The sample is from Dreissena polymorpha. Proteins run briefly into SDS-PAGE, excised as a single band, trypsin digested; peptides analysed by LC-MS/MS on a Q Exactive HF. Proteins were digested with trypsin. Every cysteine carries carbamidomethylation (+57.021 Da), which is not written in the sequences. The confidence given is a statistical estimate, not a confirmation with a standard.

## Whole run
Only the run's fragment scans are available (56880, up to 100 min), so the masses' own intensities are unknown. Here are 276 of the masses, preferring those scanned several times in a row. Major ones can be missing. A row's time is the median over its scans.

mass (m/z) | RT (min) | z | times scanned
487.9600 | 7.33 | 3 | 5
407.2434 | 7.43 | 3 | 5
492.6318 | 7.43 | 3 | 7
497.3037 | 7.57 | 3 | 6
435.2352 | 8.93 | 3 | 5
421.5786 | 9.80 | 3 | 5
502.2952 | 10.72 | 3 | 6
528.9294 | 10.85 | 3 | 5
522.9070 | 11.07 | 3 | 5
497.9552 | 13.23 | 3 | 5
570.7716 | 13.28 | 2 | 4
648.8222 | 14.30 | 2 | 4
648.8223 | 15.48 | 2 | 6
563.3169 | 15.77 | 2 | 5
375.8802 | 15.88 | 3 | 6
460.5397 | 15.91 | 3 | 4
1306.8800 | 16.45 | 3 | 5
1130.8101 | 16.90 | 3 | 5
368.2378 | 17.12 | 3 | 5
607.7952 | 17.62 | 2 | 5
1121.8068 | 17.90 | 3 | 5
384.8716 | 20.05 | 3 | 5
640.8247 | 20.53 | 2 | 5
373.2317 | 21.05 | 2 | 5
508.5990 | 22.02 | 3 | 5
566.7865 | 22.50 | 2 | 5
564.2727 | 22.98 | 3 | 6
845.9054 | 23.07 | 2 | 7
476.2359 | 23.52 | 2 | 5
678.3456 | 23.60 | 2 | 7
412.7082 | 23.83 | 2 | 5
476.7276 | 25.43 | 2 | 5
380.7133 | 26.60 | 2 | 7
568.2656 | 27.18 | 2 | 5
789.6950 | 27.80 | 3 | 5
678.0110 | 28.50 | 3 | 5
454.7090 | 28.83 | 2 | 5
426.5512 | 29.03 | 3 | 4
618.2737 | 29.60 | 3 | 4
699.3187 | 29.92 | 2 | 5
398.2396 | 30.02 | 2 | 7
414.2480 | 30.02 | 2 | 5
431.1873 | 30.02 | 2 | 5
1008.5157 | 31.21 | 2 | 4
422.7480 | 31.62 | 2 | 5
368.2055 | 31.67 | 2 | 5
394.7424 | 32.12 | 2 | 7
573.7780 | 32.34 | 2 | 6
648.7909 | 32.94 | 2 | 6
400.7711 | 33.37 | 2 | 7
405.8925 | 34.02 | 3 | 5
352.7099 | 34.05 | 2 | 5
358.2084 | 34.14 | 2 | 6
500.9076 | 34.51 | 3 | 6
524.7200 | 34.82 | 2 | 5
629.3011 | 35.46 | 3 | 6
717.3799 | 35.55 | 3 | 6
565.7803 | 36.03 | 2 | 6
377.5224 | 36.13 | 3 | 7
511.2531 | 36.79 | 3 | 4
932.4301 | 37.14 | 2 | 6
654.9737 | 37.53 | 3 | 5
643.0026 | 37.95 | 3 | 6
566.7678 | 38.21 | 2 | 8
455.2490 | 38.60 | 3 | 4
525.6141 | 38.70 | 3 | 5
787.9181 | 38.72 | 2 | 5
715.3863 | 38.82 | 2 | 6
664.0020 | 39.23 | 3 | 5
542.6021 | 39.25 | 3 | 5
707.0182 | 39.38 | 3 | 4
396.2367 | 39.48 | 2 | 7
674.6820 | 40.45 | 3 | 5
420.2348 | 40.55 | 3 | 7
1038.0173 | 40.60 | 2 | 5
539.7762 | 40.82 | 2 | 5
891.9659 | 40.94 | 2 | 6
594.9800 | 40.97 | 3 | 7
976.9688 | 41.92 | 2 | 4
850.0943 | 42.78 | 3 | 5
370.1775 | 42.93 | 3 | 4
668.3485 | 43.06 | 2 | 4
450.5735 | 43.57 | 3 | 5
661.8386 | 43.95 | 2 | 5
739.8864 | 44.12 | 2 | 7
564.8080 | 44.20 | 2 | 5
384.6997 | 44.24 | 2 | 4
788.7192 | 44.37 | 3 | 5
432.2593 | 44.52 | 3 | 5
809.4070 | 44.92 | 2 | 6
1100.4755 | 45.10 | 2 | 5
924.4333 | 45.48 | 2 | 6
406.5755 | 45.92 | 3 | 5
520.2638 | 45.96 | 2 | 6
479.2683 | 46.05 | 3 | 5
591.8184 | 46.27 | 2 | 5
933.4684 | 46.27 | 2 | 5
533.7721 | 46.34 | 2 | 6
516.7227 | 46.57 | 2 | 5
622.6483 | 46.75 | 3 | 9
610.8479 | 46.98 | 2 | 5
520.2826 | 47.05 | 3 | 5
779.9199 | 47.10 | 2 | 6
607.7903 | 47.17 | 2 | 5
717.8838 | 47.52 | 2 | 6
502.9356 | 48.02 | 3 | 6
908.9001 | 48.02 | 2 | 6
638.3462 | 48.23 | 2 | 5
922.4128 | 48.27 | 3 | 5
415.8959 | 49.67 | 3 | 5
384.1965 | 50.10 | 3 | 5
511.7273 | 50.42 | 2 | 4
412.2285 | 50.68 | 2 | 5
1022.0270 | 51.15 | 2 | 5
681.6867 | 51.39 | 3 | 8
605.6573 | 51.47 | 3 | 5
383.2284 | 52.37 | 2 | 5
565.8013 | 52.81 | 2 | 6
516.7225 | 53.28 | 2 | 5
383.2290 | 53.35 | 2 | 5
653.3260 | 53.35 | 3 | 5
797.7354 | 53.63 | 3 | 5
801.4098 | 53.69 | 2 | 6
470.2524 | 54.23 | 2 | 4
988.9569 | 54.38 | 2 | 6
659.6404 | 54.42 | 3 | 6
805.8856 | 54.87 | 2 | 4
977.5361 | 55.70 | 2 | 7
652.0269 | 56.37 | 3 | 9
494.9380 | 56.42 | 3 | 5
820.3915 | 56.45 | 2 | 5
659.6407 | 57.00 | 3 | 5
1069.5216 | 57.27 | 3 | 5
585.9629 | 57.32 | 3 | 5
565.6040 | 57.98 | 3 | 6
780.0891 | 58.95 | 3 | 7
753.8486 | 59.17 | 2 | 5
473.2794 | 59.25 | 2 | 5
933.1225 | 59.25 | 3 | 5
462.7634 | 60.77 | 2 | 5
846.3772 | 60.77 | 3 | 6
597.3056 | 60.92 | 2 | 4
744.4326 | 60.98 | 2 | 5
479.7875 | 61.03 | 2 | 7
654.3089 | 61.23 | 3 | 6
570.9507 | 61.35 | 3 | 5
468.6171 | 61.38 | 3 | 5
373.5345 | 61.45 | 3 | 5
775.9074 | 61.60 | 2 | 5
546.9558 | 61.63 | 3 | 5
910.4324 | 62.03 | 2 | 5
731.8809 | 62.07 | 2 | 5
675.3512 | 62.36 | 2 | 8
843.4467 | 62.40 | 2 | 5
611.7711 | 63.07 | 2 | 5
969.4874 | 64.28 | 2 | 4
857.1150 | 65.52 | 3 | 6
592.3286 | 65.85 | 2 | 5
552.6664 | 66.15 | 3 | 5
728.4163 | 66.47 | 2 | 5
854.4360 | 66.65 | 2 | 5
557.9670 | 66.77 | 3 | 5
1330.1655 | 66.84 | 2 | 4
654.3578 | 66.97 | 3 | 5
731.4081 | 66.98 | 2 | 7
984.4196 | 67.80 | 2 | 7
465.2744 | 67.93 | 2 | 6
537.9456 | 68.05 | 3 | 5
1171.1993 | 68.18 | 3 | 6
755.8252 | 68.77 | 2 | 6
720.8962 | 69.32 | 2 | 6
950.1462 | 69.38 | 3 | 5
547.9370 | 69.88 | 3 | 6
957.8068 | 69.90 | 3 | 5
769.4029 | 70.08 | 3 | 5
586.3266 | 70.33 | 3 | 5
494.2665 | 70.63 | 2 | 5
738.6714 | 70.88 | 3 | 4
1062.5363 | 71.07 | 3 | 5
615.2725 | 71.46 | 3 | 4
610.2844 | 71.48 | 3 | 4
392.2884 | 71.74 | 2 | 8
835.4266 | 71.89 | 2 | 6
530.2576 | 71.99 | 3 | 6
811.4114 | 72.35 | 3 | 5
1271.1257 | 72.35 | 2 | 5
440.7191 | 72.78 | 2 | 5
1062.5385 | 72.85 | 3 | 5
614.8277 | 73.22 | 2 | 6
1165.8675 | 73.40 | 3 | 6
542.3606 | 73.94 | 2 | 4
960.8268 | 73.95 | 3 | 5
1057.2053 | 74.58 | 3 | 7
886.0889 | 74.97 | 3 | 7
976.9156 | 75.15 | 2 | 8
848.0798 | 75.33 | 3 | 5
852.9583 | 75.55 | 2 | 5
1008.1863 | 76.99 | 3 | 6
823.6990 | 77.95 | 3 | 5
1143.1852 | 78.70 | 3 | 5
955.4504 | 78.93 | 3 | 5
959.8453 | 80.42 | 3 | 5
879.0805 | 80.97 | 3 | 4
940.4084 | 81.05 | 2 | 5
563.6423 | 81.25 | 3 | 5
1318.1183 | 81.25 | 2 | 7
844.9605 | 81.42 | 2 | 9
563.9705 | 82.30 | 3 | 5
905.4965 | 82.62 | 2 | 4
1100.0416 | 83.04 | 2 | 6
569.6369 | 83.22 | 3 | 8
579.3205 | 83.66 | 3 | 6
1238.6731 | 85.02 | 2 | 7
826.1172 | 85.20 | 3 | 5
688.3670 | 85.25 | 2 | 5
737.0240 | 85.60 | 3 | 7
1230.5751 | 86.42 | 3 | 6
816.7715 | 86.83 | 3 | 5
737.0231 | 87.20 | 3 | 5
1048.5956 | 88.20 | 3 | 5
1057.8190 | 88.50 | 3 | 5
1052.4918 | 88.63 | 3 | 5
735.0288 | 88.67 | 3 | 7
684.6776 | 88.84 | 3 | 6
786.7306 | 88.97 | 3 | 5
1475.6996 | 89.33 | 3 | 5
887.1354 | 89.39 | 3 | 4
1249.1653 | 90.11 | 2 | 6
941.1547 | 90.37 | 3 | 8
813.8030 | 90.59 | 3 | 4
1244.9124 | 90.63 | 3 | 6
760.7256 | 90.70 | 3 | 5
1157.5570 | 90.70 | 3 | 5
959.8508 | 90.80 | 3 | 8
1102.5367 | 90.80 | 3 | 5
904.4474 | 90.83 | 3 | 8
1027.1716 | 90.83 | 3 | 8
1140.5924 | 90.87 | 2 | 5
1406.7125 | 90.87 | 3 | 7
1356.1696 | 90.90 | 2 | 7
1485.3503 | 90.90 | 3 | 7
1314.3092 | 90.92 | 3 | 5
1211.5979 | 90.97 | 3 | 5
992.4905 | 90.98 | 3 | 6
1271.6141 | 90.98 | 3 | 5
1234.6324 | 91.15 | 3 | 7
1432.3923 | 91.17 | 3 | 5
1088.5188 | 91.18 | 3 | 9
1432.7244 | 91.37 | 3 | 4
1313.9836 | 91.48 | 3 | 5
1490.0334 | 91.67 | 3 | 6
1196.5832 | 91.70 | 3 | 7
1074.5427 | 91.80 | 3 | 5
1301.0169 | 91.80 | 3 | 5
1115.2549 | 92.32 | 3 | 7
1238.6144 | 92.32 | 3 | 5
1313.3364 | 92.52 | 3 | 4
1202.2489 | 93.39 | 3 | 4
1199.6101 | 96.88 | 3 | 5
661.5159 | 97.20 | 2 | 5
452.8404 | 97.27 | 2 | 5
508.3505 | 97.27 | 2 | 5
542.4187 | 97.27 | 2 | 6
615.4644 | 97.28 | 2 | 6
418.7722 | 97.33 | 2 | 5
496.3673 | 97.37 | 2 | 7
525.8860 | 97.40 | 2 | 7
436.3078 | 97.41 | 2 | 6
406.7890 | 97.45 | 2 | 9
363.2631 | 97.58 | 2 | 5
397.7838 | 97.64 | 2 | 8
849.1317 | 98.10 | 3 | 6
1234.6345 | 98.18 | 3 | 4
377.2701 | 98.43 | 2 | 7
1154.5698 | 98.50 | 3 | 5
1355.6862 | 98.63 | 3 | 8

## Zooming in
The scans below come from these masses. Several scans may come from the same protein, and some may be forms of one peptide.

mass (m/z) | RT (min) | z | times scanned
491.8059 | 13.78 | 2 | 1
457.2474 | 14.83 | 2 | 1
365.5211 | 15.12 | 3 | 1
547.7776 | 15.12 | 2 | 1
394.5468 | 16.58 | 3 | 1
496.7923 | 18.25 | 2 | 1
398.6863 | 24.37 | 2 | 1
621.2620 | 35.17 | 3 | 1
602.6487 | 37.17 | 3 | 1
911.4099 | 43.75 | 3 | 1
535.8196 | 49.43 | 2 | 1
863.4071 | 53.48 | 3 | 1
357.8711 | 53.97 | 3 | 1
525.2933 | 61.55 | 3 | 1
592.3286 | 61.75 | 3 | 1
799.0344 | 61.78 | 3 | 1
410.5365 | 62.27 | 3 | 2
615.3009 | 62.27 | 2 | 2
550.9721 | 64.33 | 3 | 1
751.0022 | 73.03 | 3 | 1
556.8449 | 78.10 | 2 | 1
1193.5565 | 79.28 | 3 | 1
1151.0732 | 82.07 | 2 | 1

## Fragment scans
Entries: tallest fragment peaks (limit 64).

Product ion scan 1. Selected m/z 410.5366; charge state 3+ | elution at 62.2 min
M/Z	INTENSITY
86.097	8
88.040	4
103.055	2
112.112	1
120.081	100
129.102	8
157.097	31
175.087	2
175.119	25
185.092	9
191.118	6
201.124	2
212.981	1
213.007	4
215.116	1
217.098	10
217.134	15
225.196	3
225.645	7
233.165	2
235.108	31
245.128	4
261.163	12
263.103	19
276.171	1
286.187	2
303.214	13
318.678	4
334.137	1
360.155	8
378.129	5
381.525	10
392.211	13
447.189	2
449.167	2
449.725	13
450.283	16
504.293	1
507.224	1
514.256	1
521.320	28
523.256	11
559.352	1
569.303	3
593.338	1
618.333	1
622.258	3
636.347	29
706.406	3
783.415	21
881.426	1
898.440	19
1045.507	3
Hits: {"SPFDFDAFKR": 0.99}
Ion assignments: 88.040 is immonium D; 120.081 is immonium F; 157.097 is a_2; 175.119 is y_1; 185.092 is b_2; 217.134 is y_3-NH3++; 225.645 is y_3++; 235.108 is int. FD-CO; 245.128 is int. PF; 261.163 is y_4++; 263.103 is int. FD; 276.171 is int. FK; 286.187 is y_2-NH3; 303.214 is y_2; 318.678 is y_5++; 334.137 is int. FDA; 360.155 is int. PFD; 378.129 is int. DFD; 381.525 is y_9+++; 392.211 is y_6++; 447.189 is b_4; 449.167 is int. DFDA; 449.725 is y_7++; 450.283 is y_3; 504.293 is y_4-NH3; 507.224 is int. PFDF; 514.256 is y_8-H2O++; 521.320 is y_4; 523.256 is y_8++; 618.333 is y_5-H2O; 636.347 is y_5; 783.415 is y_6; 898.440 is y_7; 1045.507 is y_8

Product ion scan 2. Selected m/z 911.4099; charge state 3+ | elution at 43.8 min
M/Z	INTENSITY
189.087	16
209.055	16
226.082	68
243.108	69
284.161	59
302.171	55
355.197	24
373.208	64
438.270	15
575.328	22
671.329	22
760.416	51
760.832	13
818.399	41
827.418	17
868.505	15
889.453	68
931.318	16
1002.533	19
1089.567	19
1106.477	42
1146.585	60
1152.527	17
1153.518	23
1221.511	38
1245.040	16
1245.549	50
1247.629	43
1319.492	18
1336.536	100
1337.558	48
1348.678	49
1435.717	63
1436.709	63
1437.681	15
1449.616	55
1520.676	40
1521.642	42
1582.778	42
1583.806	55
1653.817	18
Hits: {"NQGQCGSCWAFSTTGSIEGQHYKK isolated at M+1": 0.98}
Ion assignments: 189.087 is int. ST; 226.082 is b_2-NH3; 243.108 is b_2; 438.270 is y_3; 575.328 is y_4; 760.416 is y_6; 818.399 is y_15-H2O++; 827.418 is y_15++; 889.453 is y_7; 1002.533 is y_8; 1089.567 is y_9; 1146.585 is y_10; 1245.040 is y_22++; 1245.549 is y_22++ iso1; 1247.629 is y_11; 1348.678 is y_12; 1435.717 is y_13; 1436.709 is y_13 iso1; 1582.778 is y_14; 1653.817 is y_15

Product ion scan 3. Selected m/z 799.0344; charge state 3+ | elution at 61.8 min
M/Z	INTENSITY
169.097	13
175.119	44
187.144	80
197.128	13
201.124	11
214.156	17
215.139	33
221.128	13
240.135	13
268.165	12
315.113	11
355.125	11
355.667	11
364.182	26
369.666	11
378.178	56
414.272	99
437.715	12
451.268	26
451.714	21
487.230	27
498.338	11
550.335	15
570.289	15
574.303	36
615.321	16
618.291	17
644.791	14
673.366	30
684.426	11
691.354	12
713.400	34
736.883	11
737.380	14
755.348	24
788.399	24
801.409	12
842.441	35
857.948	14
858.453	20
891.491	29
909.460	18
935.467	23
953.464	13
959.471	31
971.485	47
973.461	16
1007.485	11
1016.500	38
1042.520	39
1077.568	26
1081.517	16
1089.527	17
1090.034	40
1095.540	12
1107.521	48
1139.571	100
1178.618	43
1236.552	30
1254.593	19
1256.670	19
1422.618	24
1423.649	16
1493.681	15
Hits: {"KM[Oxidation]VNEHFAWEGDFDVCPGLK": 0.99}
Ion assignments: 268.165 is int. PGL; 315.113 is int. CPG; 369.666 is b_6-NH3++; 378.178 is b_6++; 414.272 is y_4; 451.714 is b_7++; 487.230 is b_8++; 574.303 is y_5; 618.291 is b_5; 644.791 is b_10++; 673.366 is y_6; 691.354 is b_6-CH4SO; 755.348 is b_6; 788.399 is y_7; 909.460 is b_8-CH4SO; 935.467 is y_8; 973.461 is b_8; 1095.540 is b_9-CH4SO; 1107.521 is y_10; 1236.552 is y_11; 1422.618 is y_12; 1493.681 is y_13
Likely also present: KKQIWSIEQDPAEEYVYIR/3 at m/z 799.08, with 175.119 is y_1; 451.268 is y_3; 498.338 is b_4; 550.335 is y_4; 713.400 is y_5; 842.441 is y_6; 971.485 is y_7; 1042.520 is y_8; 1139.571 is y_9; 1254.593 is y_10; 1256.670 is b_10

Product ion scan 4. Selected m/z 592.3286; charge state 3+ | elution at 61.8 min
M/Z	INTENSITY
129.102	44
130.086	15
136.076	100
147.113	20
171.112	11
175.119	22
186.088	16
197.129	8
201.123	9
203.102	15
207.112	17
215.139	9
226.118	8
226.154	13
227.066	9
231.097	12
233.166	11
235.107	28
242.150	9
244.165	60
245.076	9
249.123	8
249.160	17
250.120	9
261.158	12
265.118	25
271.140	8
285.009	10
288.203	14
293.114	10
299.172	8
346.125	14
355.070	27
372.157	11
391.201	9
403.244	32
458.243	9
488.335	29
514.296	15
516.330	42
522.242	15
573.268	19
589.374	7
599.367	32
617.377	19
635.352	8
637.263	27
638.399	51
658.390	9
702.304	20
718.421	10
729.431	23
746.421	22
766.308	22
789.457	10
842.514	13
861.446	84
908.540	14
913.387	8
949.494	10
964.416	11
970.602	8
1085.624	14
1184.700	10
Hits: {"YEGQIVDKLALQEIR": 0.99}
Ion assignments: 136.076 is immonium Y; 175.119 is y_1; 265.118 is a_2; 288.203 is y_2; 293.114 is b_2; 299.172 is int. GQI; 573.268 is b_5-H2O; 658.390 is y_5; 729.431 is y_6; 842.514 is y_7; 970.602 is y_8; 1085.624 is y_9; 1184.700 is y_10
Likely also present: RVFITEDFEDM[Oxidation]MPK/3 at m/z 591.95, with 147.113 is y_1; 244.165 is y_2; 403.244 is b_3; 516.330 is b_4; 522.242 is y_4; 617.377 is b_5; 746.421 is b_6; 766.308 is y_6; 861.446 is b_7

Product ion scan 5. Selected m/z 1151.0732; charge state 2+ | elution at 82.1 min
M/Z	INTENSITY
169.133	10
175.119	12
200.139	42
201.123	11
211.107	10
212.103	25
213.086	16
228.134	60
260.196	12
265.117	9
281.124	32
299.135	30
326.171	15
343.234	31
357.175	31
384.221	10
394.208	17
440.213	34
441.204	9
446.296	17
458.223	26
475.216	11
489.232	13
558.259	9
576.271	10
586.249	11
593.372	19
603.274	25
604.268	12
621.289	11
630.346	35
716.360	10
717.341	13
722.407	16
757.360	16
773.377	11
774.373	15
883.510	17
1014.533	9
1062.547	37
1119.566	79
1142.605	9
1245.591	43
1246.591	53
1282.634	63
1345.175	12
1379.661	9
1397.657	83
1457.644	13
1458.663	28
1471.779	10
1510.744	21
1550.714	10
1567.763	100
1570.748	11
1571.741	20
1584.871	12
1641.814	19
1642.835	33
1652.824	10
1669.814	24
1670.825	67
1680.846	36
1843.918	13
Hits: {"NLETYLGIDYGPNEEFSVLK": 0.99}
Ion assignments: 200.139 is a_2; 211.107 is b_2-NH3; 212.103 is int. PN; 228.134 is b_2; 260.196 is y_2; 265.117 is int. TY; 357.175 is b_3; 440.213 is b_4-H2O; 446.296 is y_4; 458.223 is b_4; 593.372 is y_5; 603.274 is b_5-H2O; 621.289 is b_5; 716.360 is b_6-H2O; 717.341 is b_6-NH3; 722.407 is y_6; 773.377 is b_7-H2O; 774.373 is b_7-NH3; 1062.547 is y_9; 1119.566 is y_10; 1282.634 is y_11; 1379.661 is y_12-H2O; 1397.657 is y_12; 1510.744 is y_13; 1567.763 is y_14; 1680.846 is y_15; 1843.918 is y_16

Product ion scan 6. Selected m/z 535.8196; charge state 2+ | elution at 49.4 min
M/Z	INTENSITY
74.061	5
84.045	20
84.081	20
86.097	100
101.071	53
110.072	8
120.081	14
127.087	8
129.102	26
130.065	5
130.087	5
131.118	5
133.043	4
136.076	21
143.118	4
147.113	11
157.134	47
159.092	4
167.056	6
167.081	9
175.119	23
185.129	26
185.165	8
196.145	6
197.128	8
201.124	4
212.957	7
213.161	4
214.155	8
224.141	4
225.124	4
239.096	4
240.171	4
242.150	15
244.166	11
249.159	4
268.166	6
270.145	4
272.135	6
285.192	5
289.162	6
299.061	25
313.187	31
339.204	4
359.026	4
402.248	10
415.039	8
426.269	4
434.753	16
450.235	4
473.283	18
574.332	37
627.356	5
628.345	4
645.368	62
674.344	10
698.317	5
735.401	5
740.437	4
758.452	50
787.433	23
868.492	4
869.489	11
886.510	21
Hits: {"ALQLATAINR": 0.99}
Ion assignments: 74.061 is immonium T; 84.045 is immonium Q-NH3; 86.097 is immonium L/I; 101.071 is immonium Q; 157.134 is a_2; 175.119 is y_1; 185.129 is b_2; 214.155 is int. LQ-CO; 242.150 is int. LQ; 272.135 is y_2-NH3; 285.192 is a_3; 289.162 is y_2; 313.187 is b_3; 402.248 is y_3; 426.269 is b_4; 434.753 is y_8-H2O++; 473.283 is y_4; 574.332 is y_5; 627.356 is y_6-H2O; 628.345 is y_6-NH3; 645.368 is y_6; 740.437 is y_7-H2O; 758.452 is y_7; 868.492 is y_8-H2O; 869.489 is y_8-NH3; 886.510 is y_8

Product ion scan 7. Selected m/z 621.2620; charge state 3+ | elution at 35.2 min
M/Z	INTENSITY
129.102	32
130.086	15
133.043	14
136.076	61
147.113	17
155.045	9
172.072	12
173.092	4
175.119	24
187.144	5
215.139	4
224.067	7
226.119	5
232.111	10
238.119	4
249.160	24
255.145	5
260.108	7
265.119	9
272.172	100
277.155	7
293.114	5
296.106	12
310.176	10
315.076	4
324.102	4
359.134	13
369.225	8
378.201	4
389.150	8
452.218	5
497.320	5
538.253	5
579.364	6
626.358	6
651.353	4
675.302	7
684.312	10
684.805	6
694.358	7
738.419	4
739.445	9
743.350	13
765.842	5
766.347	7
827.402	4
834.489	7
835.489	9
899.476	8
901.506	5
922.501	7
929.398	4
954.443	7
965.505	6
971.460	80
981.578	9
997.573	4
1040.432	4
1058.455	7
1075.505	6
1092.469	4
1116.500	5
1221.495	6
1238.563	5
Hits: {"GNCYEYTDREYTYK": 0.99}
Ion assignments: 129.102 is y_1-H2O; 130.086 is y_1-NH3; 133.043 is immonium C(cam); 136.076 is immonium Y; 147.113 is y_1; 155.045 is b_2-NH3; 172.072 is b_2; 310.176 is y_2; 315.076 is b_3-NH3; 538.253 is y_8++; 675.302 is y_10-H2O++; 684.312 is y_10++; 765.842 is y_11++; 766.347 is y_11++ iso1; 1075.505 is y_8; 1238.563 is y_9

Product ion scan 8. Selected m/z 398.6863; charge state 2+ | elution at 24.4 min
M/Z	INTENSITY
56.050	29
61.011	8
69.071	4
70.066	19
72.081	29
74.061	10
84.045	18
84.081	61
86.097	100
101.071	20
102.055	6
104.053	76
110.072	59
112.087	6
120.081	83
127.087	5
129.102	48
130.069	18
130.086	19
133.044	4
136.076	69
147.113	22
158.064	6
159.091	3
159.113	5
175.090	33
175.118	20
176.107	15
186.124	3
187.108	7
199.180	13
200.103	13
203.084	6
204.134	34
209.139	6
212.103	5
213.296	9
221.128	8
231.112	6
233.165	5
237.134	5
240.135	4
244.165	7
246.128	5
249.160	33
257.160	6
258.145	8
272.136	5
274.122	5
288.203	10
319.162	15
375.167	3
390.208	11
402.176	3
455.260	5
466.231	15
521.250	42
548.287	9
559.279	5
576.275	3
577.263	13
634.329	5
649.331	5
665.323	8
Hits: {"MAQFDGK": 0.99}
Ion assignments: 84.045 is immonium Q-NH3; 84.081 is immonium K-NH3; 101.071 is immonium Q; 104.053 is immonium M; 120.081 is immonium F; 129.102 is y_1-H2O; 130.086 is y_1-NH3; 147.113 is y_1; 175.090 is a_2; 186.124 is y_2-H2O; 187.108 is y_2-NH3; 203.084 is b_2; 204.134 is y_2; 319.162 is y_3; 466.231 is y_4; 576.275 is y_5-H2O; 577.263 is y_5-NH3; 665.323 is y_6

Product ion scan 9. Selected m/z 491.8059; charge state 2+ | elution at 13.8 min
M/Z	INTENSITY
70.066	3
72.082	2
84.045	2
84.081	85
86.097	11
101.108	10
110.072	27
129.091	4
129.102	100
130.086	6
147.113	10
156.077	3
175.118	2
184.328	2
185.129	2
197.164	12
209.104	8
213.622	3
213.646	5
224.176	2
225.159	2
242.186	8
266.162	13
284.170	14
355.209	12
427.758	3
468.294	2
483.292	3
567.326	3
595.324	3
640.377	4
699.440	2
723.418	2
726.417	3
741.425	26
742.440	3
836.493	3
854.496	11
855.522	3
Hits: {"KLATLATHK": 0.75}
Ion assignments: 84.081 is immonium K-NH3; 86.097 is immonium L/I; 101.108 is a_1; 110.072 is immonium H; 129.102 is y_1-H2O; 130.086 is y_1-NH3; 147.113 is y_1; 224.176 is b_2-H2O; 225.159 is b_2-NH3; 242.186 is b_2; 266.162 is y_2-H2O; 284.170 is y_2; 427.758 is y_8++; 483.292 is prec-NH3++; 699.440 is b_7; 723.418 is y_7-H2O; 741.425 is y_7; 836.493 is b_8

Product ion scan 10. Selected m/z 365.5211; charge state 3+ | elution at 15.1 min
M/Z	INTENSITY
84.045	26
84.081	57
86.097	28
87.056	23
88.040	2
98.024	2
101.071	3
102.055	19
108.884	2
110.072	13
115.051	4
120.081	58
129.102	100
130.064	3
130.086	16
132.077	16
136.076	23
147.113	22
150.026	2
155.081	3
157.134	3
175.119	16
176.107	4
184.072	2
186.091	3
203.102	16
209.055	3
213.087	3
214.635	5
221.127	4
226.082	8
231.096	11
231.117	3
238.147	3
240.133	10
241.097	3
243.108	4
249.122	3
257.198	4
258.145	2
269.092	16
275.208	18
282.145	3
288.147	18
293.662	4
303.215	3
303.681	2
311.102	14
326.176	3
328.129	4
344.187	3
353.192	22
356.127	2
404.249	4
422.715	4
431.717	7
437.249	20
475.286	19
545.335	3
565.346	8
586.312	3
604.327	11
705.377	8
Hits: {"NQFTEAEKK": 0.99}
Ion assignments: 84.045 is immonium E-H2O; 84.081 is immonium K-NH3; 87.056 is a_1; 101.071 is immonium Q; 102.055 is immonium E; 120.081 is immonium F; 129.102 is y_1-H2O; 130.086 is y_1-NH3; 147.113 is y_1; 226.082 is b_2-NH3; 238.147 is y_4++; 243.108 is b_2; 257.198 is y_2-H2O; 275.208 is y_2; 293.662 is y_5-H2O++; 344.187 is y_6-H2O++; 353.192 is y_6++; 404.249 is y_3; 475.286 is y_4; 586.312 is y_5-H2O; 604.327 is y_5; 705.377 is y_6

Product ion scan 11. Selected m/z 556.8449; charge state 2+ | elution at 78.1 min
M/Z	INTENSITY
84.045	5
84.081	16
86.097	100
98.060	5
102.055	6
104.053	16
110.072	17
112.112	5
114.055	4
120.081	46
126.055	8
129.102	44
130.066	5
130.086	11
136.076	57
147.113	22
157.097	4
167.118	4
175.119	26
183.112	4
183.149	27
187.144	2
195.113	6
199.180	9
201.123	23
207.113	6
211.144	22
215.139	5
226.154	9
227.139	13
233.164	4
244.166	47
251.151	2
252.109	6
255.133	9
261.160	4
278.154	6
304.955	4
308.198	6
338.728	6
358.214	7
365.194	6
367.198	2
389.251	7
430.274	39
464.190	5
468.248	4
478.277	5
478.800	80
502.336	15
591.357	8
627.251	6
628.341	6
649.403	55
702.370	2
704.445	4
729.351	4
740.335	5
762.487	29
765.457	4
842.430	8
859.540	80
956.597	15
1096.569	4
Hits: {"GVPPLFITLR": 0.99}
Ion assignments: 86.097 is immonium L/I; 120.081 is immonium F; 129.102 is a_2; 157.097 is b_2; 167.118 is int. PP-CO; 175.119 is y_1; 183.149 is int. PL-CO; 187.144 is int. IT-CO; 195.113 is int. PP; 211.144 is int. PL; 215.139 is int. IT; 226.154 is a_3; 233.164 is int. LF-CO; 261.160 is int. LF; 308.198 is int. PPL; 358.214 is int. PLF; 389.251 is y_3; 430.274 is y_7++; 478.800 is y_8++; 502.336 is y_4; 649.403 is y_5; 762.487 is y_6; 859.540 is y_7; 956.597 is y_8
Likely also present: HGGPDYIYALLTGYK/3 at m/z 556.62, with 147.113 is y_1; 252.109 is b_3; 367.198 is y_3; 464.190 is b_5; 468.248 is y_4; 627.251 is b_6; 740.335 is b_7

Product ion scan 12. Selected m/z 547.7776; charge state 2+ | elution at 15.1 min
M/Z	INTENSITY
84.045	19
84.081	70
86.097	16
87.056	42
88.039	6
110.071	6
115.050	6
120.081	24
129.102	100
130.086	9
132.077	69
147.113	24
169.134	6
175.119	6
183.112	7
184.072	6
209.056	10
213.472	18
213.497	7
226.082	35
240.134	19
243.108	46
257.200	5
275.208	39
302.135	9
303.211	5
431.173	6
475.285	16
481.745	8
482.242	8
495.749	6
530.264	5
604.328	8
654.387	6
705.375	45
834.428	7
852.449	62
The same neutral mass as scan 10, at another charge and at about the same time. Recurring here: that scan's b_2, y_1, y_2, y_4, y_5 and y_6.
Hits: {"NQFTEAEKK": 0.99}
Ion assignments: 84.045 is immonium E-H2O; 84.081 is immonium K-NH3; 87.056 is a_1; 120.081 is immonium F; 129.102 is y_1-H2O; 130.086 is y_1-NH3; 147.113 is y_1; 226.082 is b_2-NH3; 243.108 is b_2; 275.208 is y_2; 302.135 is int. TEA; 475.285 is y_4; 481.745 is y_8-H2O++; 482.242 is y_8-NH3++; 604.328 is y_5; 705.375 is y_6; 834.428 is y_7-H2O; 852.449 is y_7

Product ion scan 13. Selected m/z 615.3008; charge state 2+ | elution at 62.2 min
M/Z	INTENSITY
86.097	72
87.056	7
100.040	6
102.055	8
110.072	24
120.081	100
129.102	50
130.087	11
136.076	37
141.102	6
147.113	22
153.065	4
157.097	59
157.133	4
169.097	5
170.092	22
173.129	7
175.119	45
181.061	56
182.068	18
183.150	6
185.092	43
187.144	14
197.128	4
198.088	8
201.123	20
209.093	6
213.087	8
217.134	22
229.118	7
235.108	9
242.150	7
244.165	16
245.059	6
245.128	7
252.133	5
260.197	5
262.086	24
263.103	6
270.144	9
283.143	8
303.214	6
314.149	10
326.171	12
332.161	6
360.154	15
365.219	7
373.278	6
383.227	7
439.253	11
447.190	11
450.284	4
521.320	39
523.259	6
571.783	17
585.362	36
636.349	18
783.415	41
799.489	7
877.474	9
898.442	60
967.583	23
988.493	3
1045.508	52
The same neutral mass as scan 1, in a different charge state and at about the same time. Recurring here: that scan's y_2, y_3, y_4, y_5, y_6, y_7, y_8 and y_8++.
Hits: {"SPFDFDAFKR": 0.99}
Ion assignments: 120.081 is immonium F; 157.097 is a_2; 175.119 is y_1; 185.092 is b_2; 217.134 is int. PF-CO; 235.108 is int. FD-CO; 245.128 is int. PF; 263.103 is int. FD; 303.214 is y_2; 314.149 is b_3-H2O; 332.161 is b_3; 360.154 is int. PFD; 447.190 is b_4; 450.284 is y_3; 521.320 is y_4; 523.259 is y_8++; 571.783 is y_9++; 636.349 is y_5; 783.415 is y_6; 898.442 is y_7; 1045.508 is y_8

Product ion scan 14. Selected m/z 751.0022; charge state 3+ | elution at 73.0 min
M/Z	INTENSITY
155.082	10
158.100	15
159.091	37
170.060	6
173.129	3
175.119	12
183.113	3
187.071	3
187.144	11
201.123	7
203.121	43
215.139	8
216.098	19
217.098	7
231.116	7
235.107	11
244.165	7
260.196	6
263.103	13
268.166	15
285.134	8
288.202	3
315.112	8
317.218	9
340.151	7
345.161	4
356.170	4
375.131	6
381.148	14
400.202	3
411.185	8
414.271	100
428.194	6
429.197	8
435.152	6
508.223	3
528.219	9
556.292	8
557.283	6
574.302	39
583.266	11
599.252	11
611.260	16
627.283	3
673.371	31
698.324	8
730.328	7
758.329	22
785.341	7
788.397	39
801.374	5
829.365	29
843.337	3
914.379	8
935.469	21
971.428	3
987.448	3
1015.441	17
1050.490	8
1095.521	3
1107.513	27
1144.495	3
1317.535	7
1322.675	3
Relative to scan 3, this peptide measures about 144.10 Da lighter. Recurring here: scan 3's y_4, y_5, y_6, y_7, y_8 and y_10. Shifted by that mass: that scan's b_6 to 611.260 (b_5 here), b_8 to 829.365 (b_7 here).
Hits: {"MVNEHFAWEGDFDVCPGLK": 0.99}
Ion assignments: 155.082 is int. PG; 159.091 is immonium W; 187.071 is int. EG; 203.121 is a_2; 231.116 is b_2; 235.107 is int. DF-CO; 260.196 is y_2; 263.103 is int. DF; 268.166 is int. PGL; 285.134 is int. HF; 315.112 is int. CPG; 317.218 is y_3; 345.161 is b_3; 356.170 is int. HFA; 375.131 is int. DVC; 414.271 is y_4; 428.194 is int. CPGL; 435.152 is int. GDFD; 508.223 is b_8++; 528.219 is int. NEHF; 574.302 is y_5; 583.266 is a_5; 611.260 is b_5; 673.371 is y_6; 730.328 is a_6; 758.329 is b_6; 788.397 is y_7; 801.374 is a_7; 829.365 is b_7; 935.469 is y_8; 987.448 is a_8; 1015.441 is b_8; 1050.490 is y_9; 1107.513 is y_10; 1144.495 is b_9

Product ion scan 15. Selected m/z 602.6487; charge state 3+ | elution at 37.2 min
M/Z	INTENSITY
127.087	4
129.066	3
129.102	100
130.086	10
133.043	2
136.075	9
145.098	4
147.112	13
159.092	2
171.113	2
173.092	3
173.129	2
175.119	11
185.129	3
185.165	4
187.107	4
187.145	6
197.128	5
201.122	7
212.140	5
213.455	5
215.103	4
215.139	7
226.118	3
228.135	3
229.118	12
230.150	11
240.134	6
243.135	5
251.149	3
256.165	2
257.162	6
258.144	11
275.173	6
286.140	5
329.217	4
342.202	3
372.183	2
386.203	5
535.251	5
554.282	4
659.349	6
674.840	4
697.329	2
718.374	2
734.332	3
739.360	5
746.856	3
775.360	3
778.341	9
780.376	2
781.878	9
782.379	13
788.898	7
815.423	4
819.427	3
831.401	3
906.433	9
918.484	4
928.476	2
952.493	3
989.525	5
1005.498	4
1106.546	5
Hits: {"TKVELETVKNEMEQK": 0.99}
Ion assignments: 129.102 is y_1-H2O; 130.086 is y_1-NH3; 147.112 is y_1; 212.140 is b_2-H2O; 230.150 is b_2; 257.162 is y_2-H2O; 258.144 is y_2-NH3; 275.173 is y_2; 329.217 is b_3; 342.202 is int. VEL; 386.203 is y_3-H2O; 535.251 is y_4; 674.840 is y_11++; 739.360 is y_12++; 778.341 is y_6; 780.376 is y_13-NH3++; 788.898 is y_13++; 906.433 is y_7; 1005.498 is y_8; 1106.546 is y_9

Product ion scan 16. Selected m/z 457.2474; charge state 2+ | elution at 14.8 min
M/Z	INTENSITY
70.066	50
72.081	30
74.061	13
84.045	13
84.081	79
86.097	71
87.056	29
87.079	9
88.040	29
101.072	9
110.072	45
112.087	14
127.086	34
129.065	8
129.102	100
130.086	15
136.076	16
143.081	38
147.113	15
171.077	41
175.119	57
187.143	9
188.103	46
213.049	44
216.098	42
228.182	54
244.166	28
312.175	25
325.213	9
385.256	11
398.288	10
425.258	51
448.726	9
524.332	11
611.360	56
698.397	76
Hits: {"NTSSVLHR": 0.99}
Ion assignments: 72.081 is immonium V; 74.061 is immonium T; 86.097 is immonium L/I; 87.056 is a_1; 110.072 is immonium H; 112.087 is immonium R-NH3; 175.119 is y_1; 188.103 is a_2; 216.098 is b_2; 312.175 is y_2; 425.258 is y_3; 448.726 is prec-NH3++; 524.332 is y_4; 611.360 is y_5; 698.397 is y_6

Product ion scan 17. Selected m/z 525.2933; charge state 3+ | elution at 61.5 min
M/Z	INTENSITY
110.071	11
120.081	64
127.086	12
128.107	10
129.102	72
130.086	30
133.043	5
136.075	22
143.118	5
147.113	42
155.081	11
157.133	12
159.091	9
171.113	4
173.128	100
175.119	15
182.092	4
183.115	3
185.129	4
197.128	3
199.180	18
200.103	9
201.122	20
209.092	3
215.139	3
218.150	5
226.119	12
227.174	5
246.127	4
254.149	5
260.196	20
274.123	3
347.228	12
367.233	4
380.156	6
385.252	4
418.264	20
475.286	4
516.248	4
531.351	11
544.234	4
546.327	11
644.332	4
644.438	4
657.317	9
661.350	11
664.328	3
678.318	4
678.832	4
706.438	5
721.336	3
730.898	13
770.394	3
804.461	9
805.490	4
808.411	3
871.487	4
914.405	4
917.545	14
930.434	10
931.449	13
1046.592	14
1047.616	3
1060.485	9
Hits: {"IGDNKELCLIASIK": 0.35, "IGDNKEICLIASIK": 0.30, "IGDNKELCLLASIK": 0.30}
The I/L forms fit the peaks equally well.
Ion assignments (first sequence): 129.102 is y_1-H2O; 130.086 is y_1-NH3; 133.043 is immonium C(cam); 143.118 is a_2; 147.113 is y_1; 171.113 is b_2; 201.122 is y_4-NH3++; 260.196 is y_2; 347.228 is y_3; 418.264 is y_4; 516.248 is int. ELCL; 531.351 is y_5; 644.438 is y_6; 657.317 is b_6; 730.898 is y_13++; 770.394 is b_7; 804.461 is y_7; 917.545 is y_8; 930.434 is b_8; 1046.592 is y_9

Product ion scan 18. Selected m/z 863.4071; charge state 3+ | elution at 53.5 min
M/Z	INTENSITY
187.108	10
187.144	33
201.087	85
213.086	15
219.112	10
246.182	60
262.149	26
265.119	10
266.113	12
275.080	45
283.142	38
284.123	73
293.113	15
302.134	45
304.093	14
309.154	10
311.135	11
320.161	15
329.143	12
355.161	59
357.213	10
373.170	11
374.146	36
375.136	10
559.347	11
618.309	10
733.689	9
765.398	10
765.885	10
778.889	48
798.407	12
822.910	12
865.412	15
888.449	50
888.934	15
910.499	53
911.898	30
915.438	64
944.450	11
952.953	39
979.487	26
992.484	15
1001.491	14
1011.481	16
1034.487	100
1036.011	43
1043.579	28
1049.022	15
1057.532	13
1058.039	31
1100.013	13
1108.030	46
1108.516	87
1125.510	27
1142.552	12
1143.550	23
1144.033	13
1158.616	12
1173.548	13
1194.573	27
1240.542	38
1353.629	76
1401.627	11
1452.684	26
Hits: {"AETAFYEMDENKDNRVDLAEVK isolated at M+1": 0.99}
Ion assignments: 201.087 is b_2; 246.182 is y_2; 284.123 is b_3-H2O; 302.134 is b_3; 320.161 is int. TAF; 355.161 is b_4-H2O; 357.213 is y_3-H2O; 373.170 is b_4; 559.347 is y_5; 765.398 is y_13++; 822.910 is y_14++; 888.449 is y_15++; 944.450 is y_16-NH3++; 952.953 is y_16++; 1034.487 is y_17++; 1043.579 is y_9; 1108.030 is y_18++; 1143.550 is y_19++; 1158.616 is y_10

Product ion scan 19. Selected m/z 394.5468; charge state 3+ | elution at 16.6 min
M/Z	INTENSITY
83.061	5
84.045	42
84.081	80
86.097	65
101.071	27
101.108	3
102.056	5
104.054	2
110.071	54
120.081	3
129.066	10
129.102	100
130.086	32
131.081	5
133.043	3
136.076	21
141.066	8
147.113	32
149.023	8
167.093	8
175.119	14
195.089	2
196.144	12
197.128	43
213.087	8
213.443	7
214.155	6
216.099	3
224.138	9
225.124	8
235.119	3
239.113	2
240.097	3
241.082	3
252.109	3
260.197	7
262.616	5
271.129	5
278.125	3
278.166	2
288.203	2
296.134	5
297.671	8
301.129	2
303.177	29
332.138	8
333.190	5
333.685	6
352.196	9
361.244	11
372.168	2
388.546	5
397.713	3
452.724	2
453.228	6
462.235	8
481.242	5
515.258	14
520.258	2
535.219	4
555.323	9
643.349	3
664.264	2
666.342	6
Hits: {"QLQEQGHTLK": 0.90}
Ion assignments: 84.045 is immonium E-H2O; 84.081 is immonium K-NH3; 86.097 is immonium L/I; 101.071 is a_1; 101.108 is immonium K; 102.056 is immonium E; 110.071 is immonium H; 129.102 is y_1-H2O; 130.086 is y_1-NH3; 147.113 is y_1; 214.155 is a_2; 224.138 is b_2-H2O; 225.124 is b_2-NH3; 260.197 is y_2; 278.125 is int. GHT-H2O; 278.166 is y_5++; 296.134 is int. GHT; 333.190 is y_6-H2O++; 333.685 is y_6-NH3++; 352.196 is b_3-H2O; 361.244 is y_3; 388.546 is prec-H2O+++; 397.713 is y_7-H2O++; 462.235 is y_8-NH3++; 481.242 is b_4-H2O; 555.323 is y_5

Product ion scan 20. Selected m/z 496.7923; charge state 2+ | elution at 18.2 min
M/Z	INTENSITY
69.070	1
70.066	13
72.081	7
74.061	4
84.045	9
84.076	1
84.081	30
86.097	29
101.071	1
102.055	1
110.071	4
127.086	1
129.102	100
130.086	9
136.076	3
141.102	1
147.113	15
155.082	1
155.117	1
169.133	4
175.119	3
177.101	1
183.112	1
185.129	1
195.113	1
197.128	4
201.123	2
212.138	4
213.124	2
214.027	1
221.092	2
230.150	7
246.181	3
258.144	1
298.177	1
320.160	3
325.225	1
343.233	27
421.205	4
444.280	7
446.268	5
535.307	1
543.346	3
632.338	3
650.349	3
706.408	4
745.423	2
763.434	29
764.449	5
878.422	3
Hits: {"TKGYVTPVK": 0.99}
Ion assignments: 70.066 is immonium P; 72.081 is immonium V; 74.061 is a_1; 84.081 is immonium K-NH3; 129.102 is y_1-H2O; 130.086 is y_1-NH3; 136.076 is immonium Y; 147.113 is y_1; 169.133 is int. PV-CO; 183.112 is int. VT-H2O; 197.128 is int. PV; 201.123 is int. VT; 212.138 is b_2-H2O; 213.124 is b_2-NH3; 221.092 is int. GY; 230.150 is b_2; 246.181 is y_2; 298.177 is int. VTP; 320.160 is int. GYV; 325.225 is y_3-H2O; 343.233 is y_3; 421.205 is int. GYVT; 444.280 is y_4; 446.268 is y_8++; 543.346 is y_5; 632.338 is b_6-H2O; 650.349 is b_6; 706.408 is y_6; 745.423 is y_7-H2O; 763.434 is y_7

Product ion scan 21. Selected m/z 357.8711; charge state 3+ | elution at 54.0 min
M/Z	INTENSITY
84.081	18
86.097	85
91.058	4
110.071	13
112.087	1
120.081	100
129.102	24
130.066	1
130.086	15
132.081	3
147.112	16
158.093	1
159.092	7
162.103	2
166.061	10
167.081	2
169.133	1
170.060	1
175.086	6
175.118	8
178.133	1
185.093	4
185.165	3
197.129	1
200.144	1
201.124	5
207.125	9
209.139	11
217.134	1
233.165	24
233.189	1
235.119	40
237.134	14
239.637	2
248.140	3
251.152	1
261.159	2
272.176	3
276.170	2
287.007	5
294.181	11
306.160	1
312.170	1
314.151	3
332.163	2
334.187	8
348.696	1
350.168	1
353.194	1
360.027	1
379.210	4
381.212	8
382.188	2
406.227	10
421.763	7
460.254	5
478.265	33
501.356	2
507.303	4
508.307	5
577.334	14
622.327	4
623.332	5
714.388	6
Hits: {"LFPHVPSFK": 0.99}
Ion assignments: 84.081 is immonium K-NH3; 86.097 is immonium L/I; 110.071 is immonium H; 120.081 is immonium F; 129.102 is y_1-H2O; 130.086 is y_1-NH3; 147.112 is y_1; 167.081 is int. PS-H2O; 169.133 is int. VP-CO; 185.093 is int. PS; 197.129 is int. VP; 207.125 is int. PH-CO; 209.139 is int. HV-CO; 233.165 is a_2; 235.119 is int. PH; 237.134 is int. HV; 239.637 is y_4++; 248.140 is b_4++; 261.159 is b_2; 276.170 is y_2-H2O; 294.181 is y_2; 334.187 is int. PHV; 348.696 is y_6-H2O++; 381.212 is y_3; 382.188 is int. FPH; 406.227 is y_7++; 460.254 is y_4-H2O; 478.265 is y_4; 577.334 is y_5; 714.388 is y_6

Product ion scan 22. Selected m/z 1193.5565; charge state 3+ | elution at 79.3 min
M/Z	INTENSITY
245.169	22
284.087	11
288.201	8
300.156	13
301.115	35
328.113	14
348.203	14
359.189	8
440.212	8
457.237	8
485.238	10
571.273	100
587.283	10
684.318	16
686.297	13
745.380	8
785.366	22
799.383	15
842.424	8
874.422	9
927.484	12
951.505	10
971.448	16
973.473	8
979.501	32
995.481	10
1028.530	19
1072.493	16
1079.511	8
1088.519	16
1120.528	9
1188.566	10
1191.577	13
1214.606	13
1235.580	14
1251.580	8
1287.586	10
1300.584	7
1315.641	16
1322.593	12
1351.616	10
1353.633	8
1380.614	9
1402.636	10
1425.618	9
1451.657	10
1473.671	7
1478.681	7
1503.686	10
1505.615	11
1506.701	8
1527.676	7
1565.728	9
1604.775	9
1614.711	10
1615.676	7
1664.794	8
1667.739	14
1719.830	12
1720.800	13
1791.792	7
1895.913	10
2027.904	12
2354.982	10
Hits: {"GQDLAFPLHPDWQ[Deamidated]VDYESYTWTKLDPDDPK isolated at M+1": 0.85}
Ion assignments: 284.087 is b_3-NH3; 300.156 is int. DLA; 301.115 is b_3; 328.113 is int. DPD; 348.203 is int. PLH; 359.189 is y_3; 457.237 is a_5; 485.238 is b_5; 571.273 is y_5; 587.283 is b_11-H2O++; 686.297 is y_6; 799.383 is y_7; 842.424 is b_8; 927.484 is y_8; 951.505 is a_9; 979.501 is b_9; 1028.530 is y_9; 1191.577 is b_11; 1214.606 is y_10; 1315.641 is y_11; 1473.671 is y_24++; 1506.701 is b_13; 1565.728 is y_13; 1667.739 is b_28++; 1720.800 is b_15

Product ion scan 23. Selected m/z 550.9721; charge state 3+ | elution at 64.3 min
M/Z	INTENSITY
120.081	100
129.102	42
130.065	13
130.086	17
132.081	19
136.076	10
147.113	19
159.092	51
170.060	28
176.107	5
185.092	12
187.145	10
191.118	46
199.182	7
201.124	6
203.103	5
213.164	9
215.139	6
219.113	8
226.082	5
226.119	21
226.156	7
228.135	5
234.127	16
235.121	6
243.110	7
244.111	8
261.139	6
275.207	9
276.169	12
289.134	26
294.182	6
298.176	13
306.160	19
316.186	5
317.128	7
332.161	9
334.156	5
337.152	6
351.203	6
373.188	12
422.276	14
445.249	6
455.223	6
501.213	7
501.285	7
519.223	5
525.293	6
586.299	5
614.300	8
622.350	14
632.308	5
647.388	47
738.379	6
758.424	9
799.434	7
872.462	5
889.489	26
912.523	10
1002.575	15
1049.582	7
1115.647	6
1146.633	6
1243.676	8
Hits: {"WFTTLINQPQFKK": 0.99}
Ion assignments: 120.081 is immonium F; 129.102 is y_1-H2O; 130.086 is y_1-NH3; 147.113 is y_1; 159.092 is immonium W; 185.092 is int. TT-H2O; 187.145 is int. TL-CO; 203.103 is int. TT; 215.139 is int. TL; 226.119 is int. QP; 228.135 is int. IN; 243.110 is int. NQ; 275.207 is y_2; 276.169 is int. FK; 298.176 is int. TTL-H2O; 306.160 is a_2; 316.186 is int. TTL; 334.156 is b_2; 373.188 is int. PQF; 422.276 is y_3; 445.249 is y_7++; 501.285 is int. PQFK; 647.388 is y_5; 758.424 is y_6-NH3; 872.462 is y_7-NH3; 889.489 is y_7; 1002.575 is y_8

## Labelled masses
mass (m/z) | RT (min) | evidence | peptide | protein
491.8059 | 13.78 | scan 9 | KLATLATHK (uncertain) | a variant or close relative of B box-type domain-containing protein (A0A9D4S0A2), if the peptide is right
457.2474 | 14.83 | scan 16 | NTSSVLHR | N-alpha-acetyltransferase 15, NatA auxiliary subunit (A0A9D4IN35)
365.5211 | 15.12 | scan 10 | NQFTEAEKK | Glucosidase 2 subunit beta (A0A9D4CV50)
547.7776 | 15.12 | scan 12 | NQFTEAEKK | Glucosidase 2 subunit beta (A0A9D4CV50)
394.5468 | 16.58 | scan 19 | QLQEQGHTLK | Glucosidase 2 subunit beta (A0A9D4CV50)
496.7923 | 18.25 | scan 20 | TKGYVTPVK | Cathepsin L (A0A9D4D7B4)
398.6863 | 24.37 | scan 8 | MAQFDGK | Elongation factor-1 gamma (A0A9D4L4W7)
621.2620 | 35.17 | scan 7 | GNCYEYTDREYTYK | Glucosidase 2 subunit beta (A0A9D4CV50)
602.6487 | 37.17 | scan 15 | TKVELETVKNEMEQK | Glucosidase 2 subunit beta (A0A9D4CV50)
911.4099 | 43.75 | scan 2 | NQGQCGSCWAFSTTGSIEGQHYKK isolated at M+1 | Cathepsin L (A0A9D4D7B4)
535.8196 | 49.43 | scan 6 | ALQLATAINR | N-alpha-acetyltransferase 15, NatA auxiliary subunit (A0A9D4IN35)
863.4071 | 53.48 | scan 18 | AETAFYEMDENKDNRVDLAEVK isolated at M+1 | Glucosidase 2 subunit beta (A0A9D4CV50)
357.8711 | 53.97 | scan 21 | LFPHVPSFK | N-alpha-acetyltransferase 15, NatA auxiliary subunit (A0A9D4IN35)
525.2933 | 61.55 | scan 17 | IGDNKELCLIASIK (I or L uncertain) | B box-type domain-containing protein (A0A9D4S0A2)
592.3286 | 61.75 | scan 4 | YEGQIVDKLALQEIR | N-alpha-acetyltransferase 15, NatA auxiliary subunit (A0A9D4IN35)
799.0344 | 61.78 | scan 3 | KM[Oxidation]VNEHFAWEGDFDVCPGLK | Elongation factor-1 gamma (A0A9D4L4W7)
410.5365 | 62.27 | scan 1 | SPFDFDAFKR | Elongation factor-1 gamma (A0A9D4L4W7)
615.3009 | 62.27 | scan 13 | SPFDFDAFKR | Elongation factor-1 gamma (A0A9D4L4W7)
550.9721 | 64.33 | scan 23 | WFTTLINQPQFKK | Elongation factor-1 gamma (A0A9D4L4W7)
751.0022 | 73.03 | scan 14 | MVNEHFAWEGDFDVCPGLK | Elongation factor-1 gamma (A0A9D4L4W7)
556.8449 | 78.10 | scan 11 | GVPPLFITLR | N-alpha-acetyltransferase 15, NatA auxiliary subunit (A0A9D4IN35)
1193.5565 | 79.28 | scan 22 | GQDLAFPLHPDWQ[Deamidated]VDYESYTWTKLDPDDPK isolated at M+1 | Elongation factor-1 gamma (A0A9D4L4W7)
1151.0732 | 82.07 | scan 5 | NLETYLGIDYGPNEEFSVLK | Glucosidase 2 subunit beta (A0A9D4CV50)

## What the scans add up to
- Scans 1, 3, 8, 13, 14, 22 and 23: 6 peptides of Elongation factor-1 gamma (DPMN_094530, A0A9D4L4W7). These scans cover residues 111-123, 134-140, 210-219, 303-332 and 335-354 of its 362 residues.
- Scans 2 and 20: 2 peptides of Cathepsin L (DPMN_046119, A0A9D4D7B4). These scans cover residues 138-170 of its 280 residues.
- Scans 4, 6, 11, 16 and 21: 5 peptides of N-alpha-acetyltransferase 15, NatA auxiliary subunit (DPMN_159697, A0A9D4IN35). These scans cover residues 80-94, 185-194, 624-631, 651-660 and 699-707 of its 724 residues.
- Scans 5, 7, 10, 12, 15, 18 and 19: 6 peptides of Glucosidase 2 subunit beta (DPMN_056755, A0A9D4CV50). These scans cover residues 105-114, 138-152, 187-208, 341-349 and 359-392 of its 491 residues.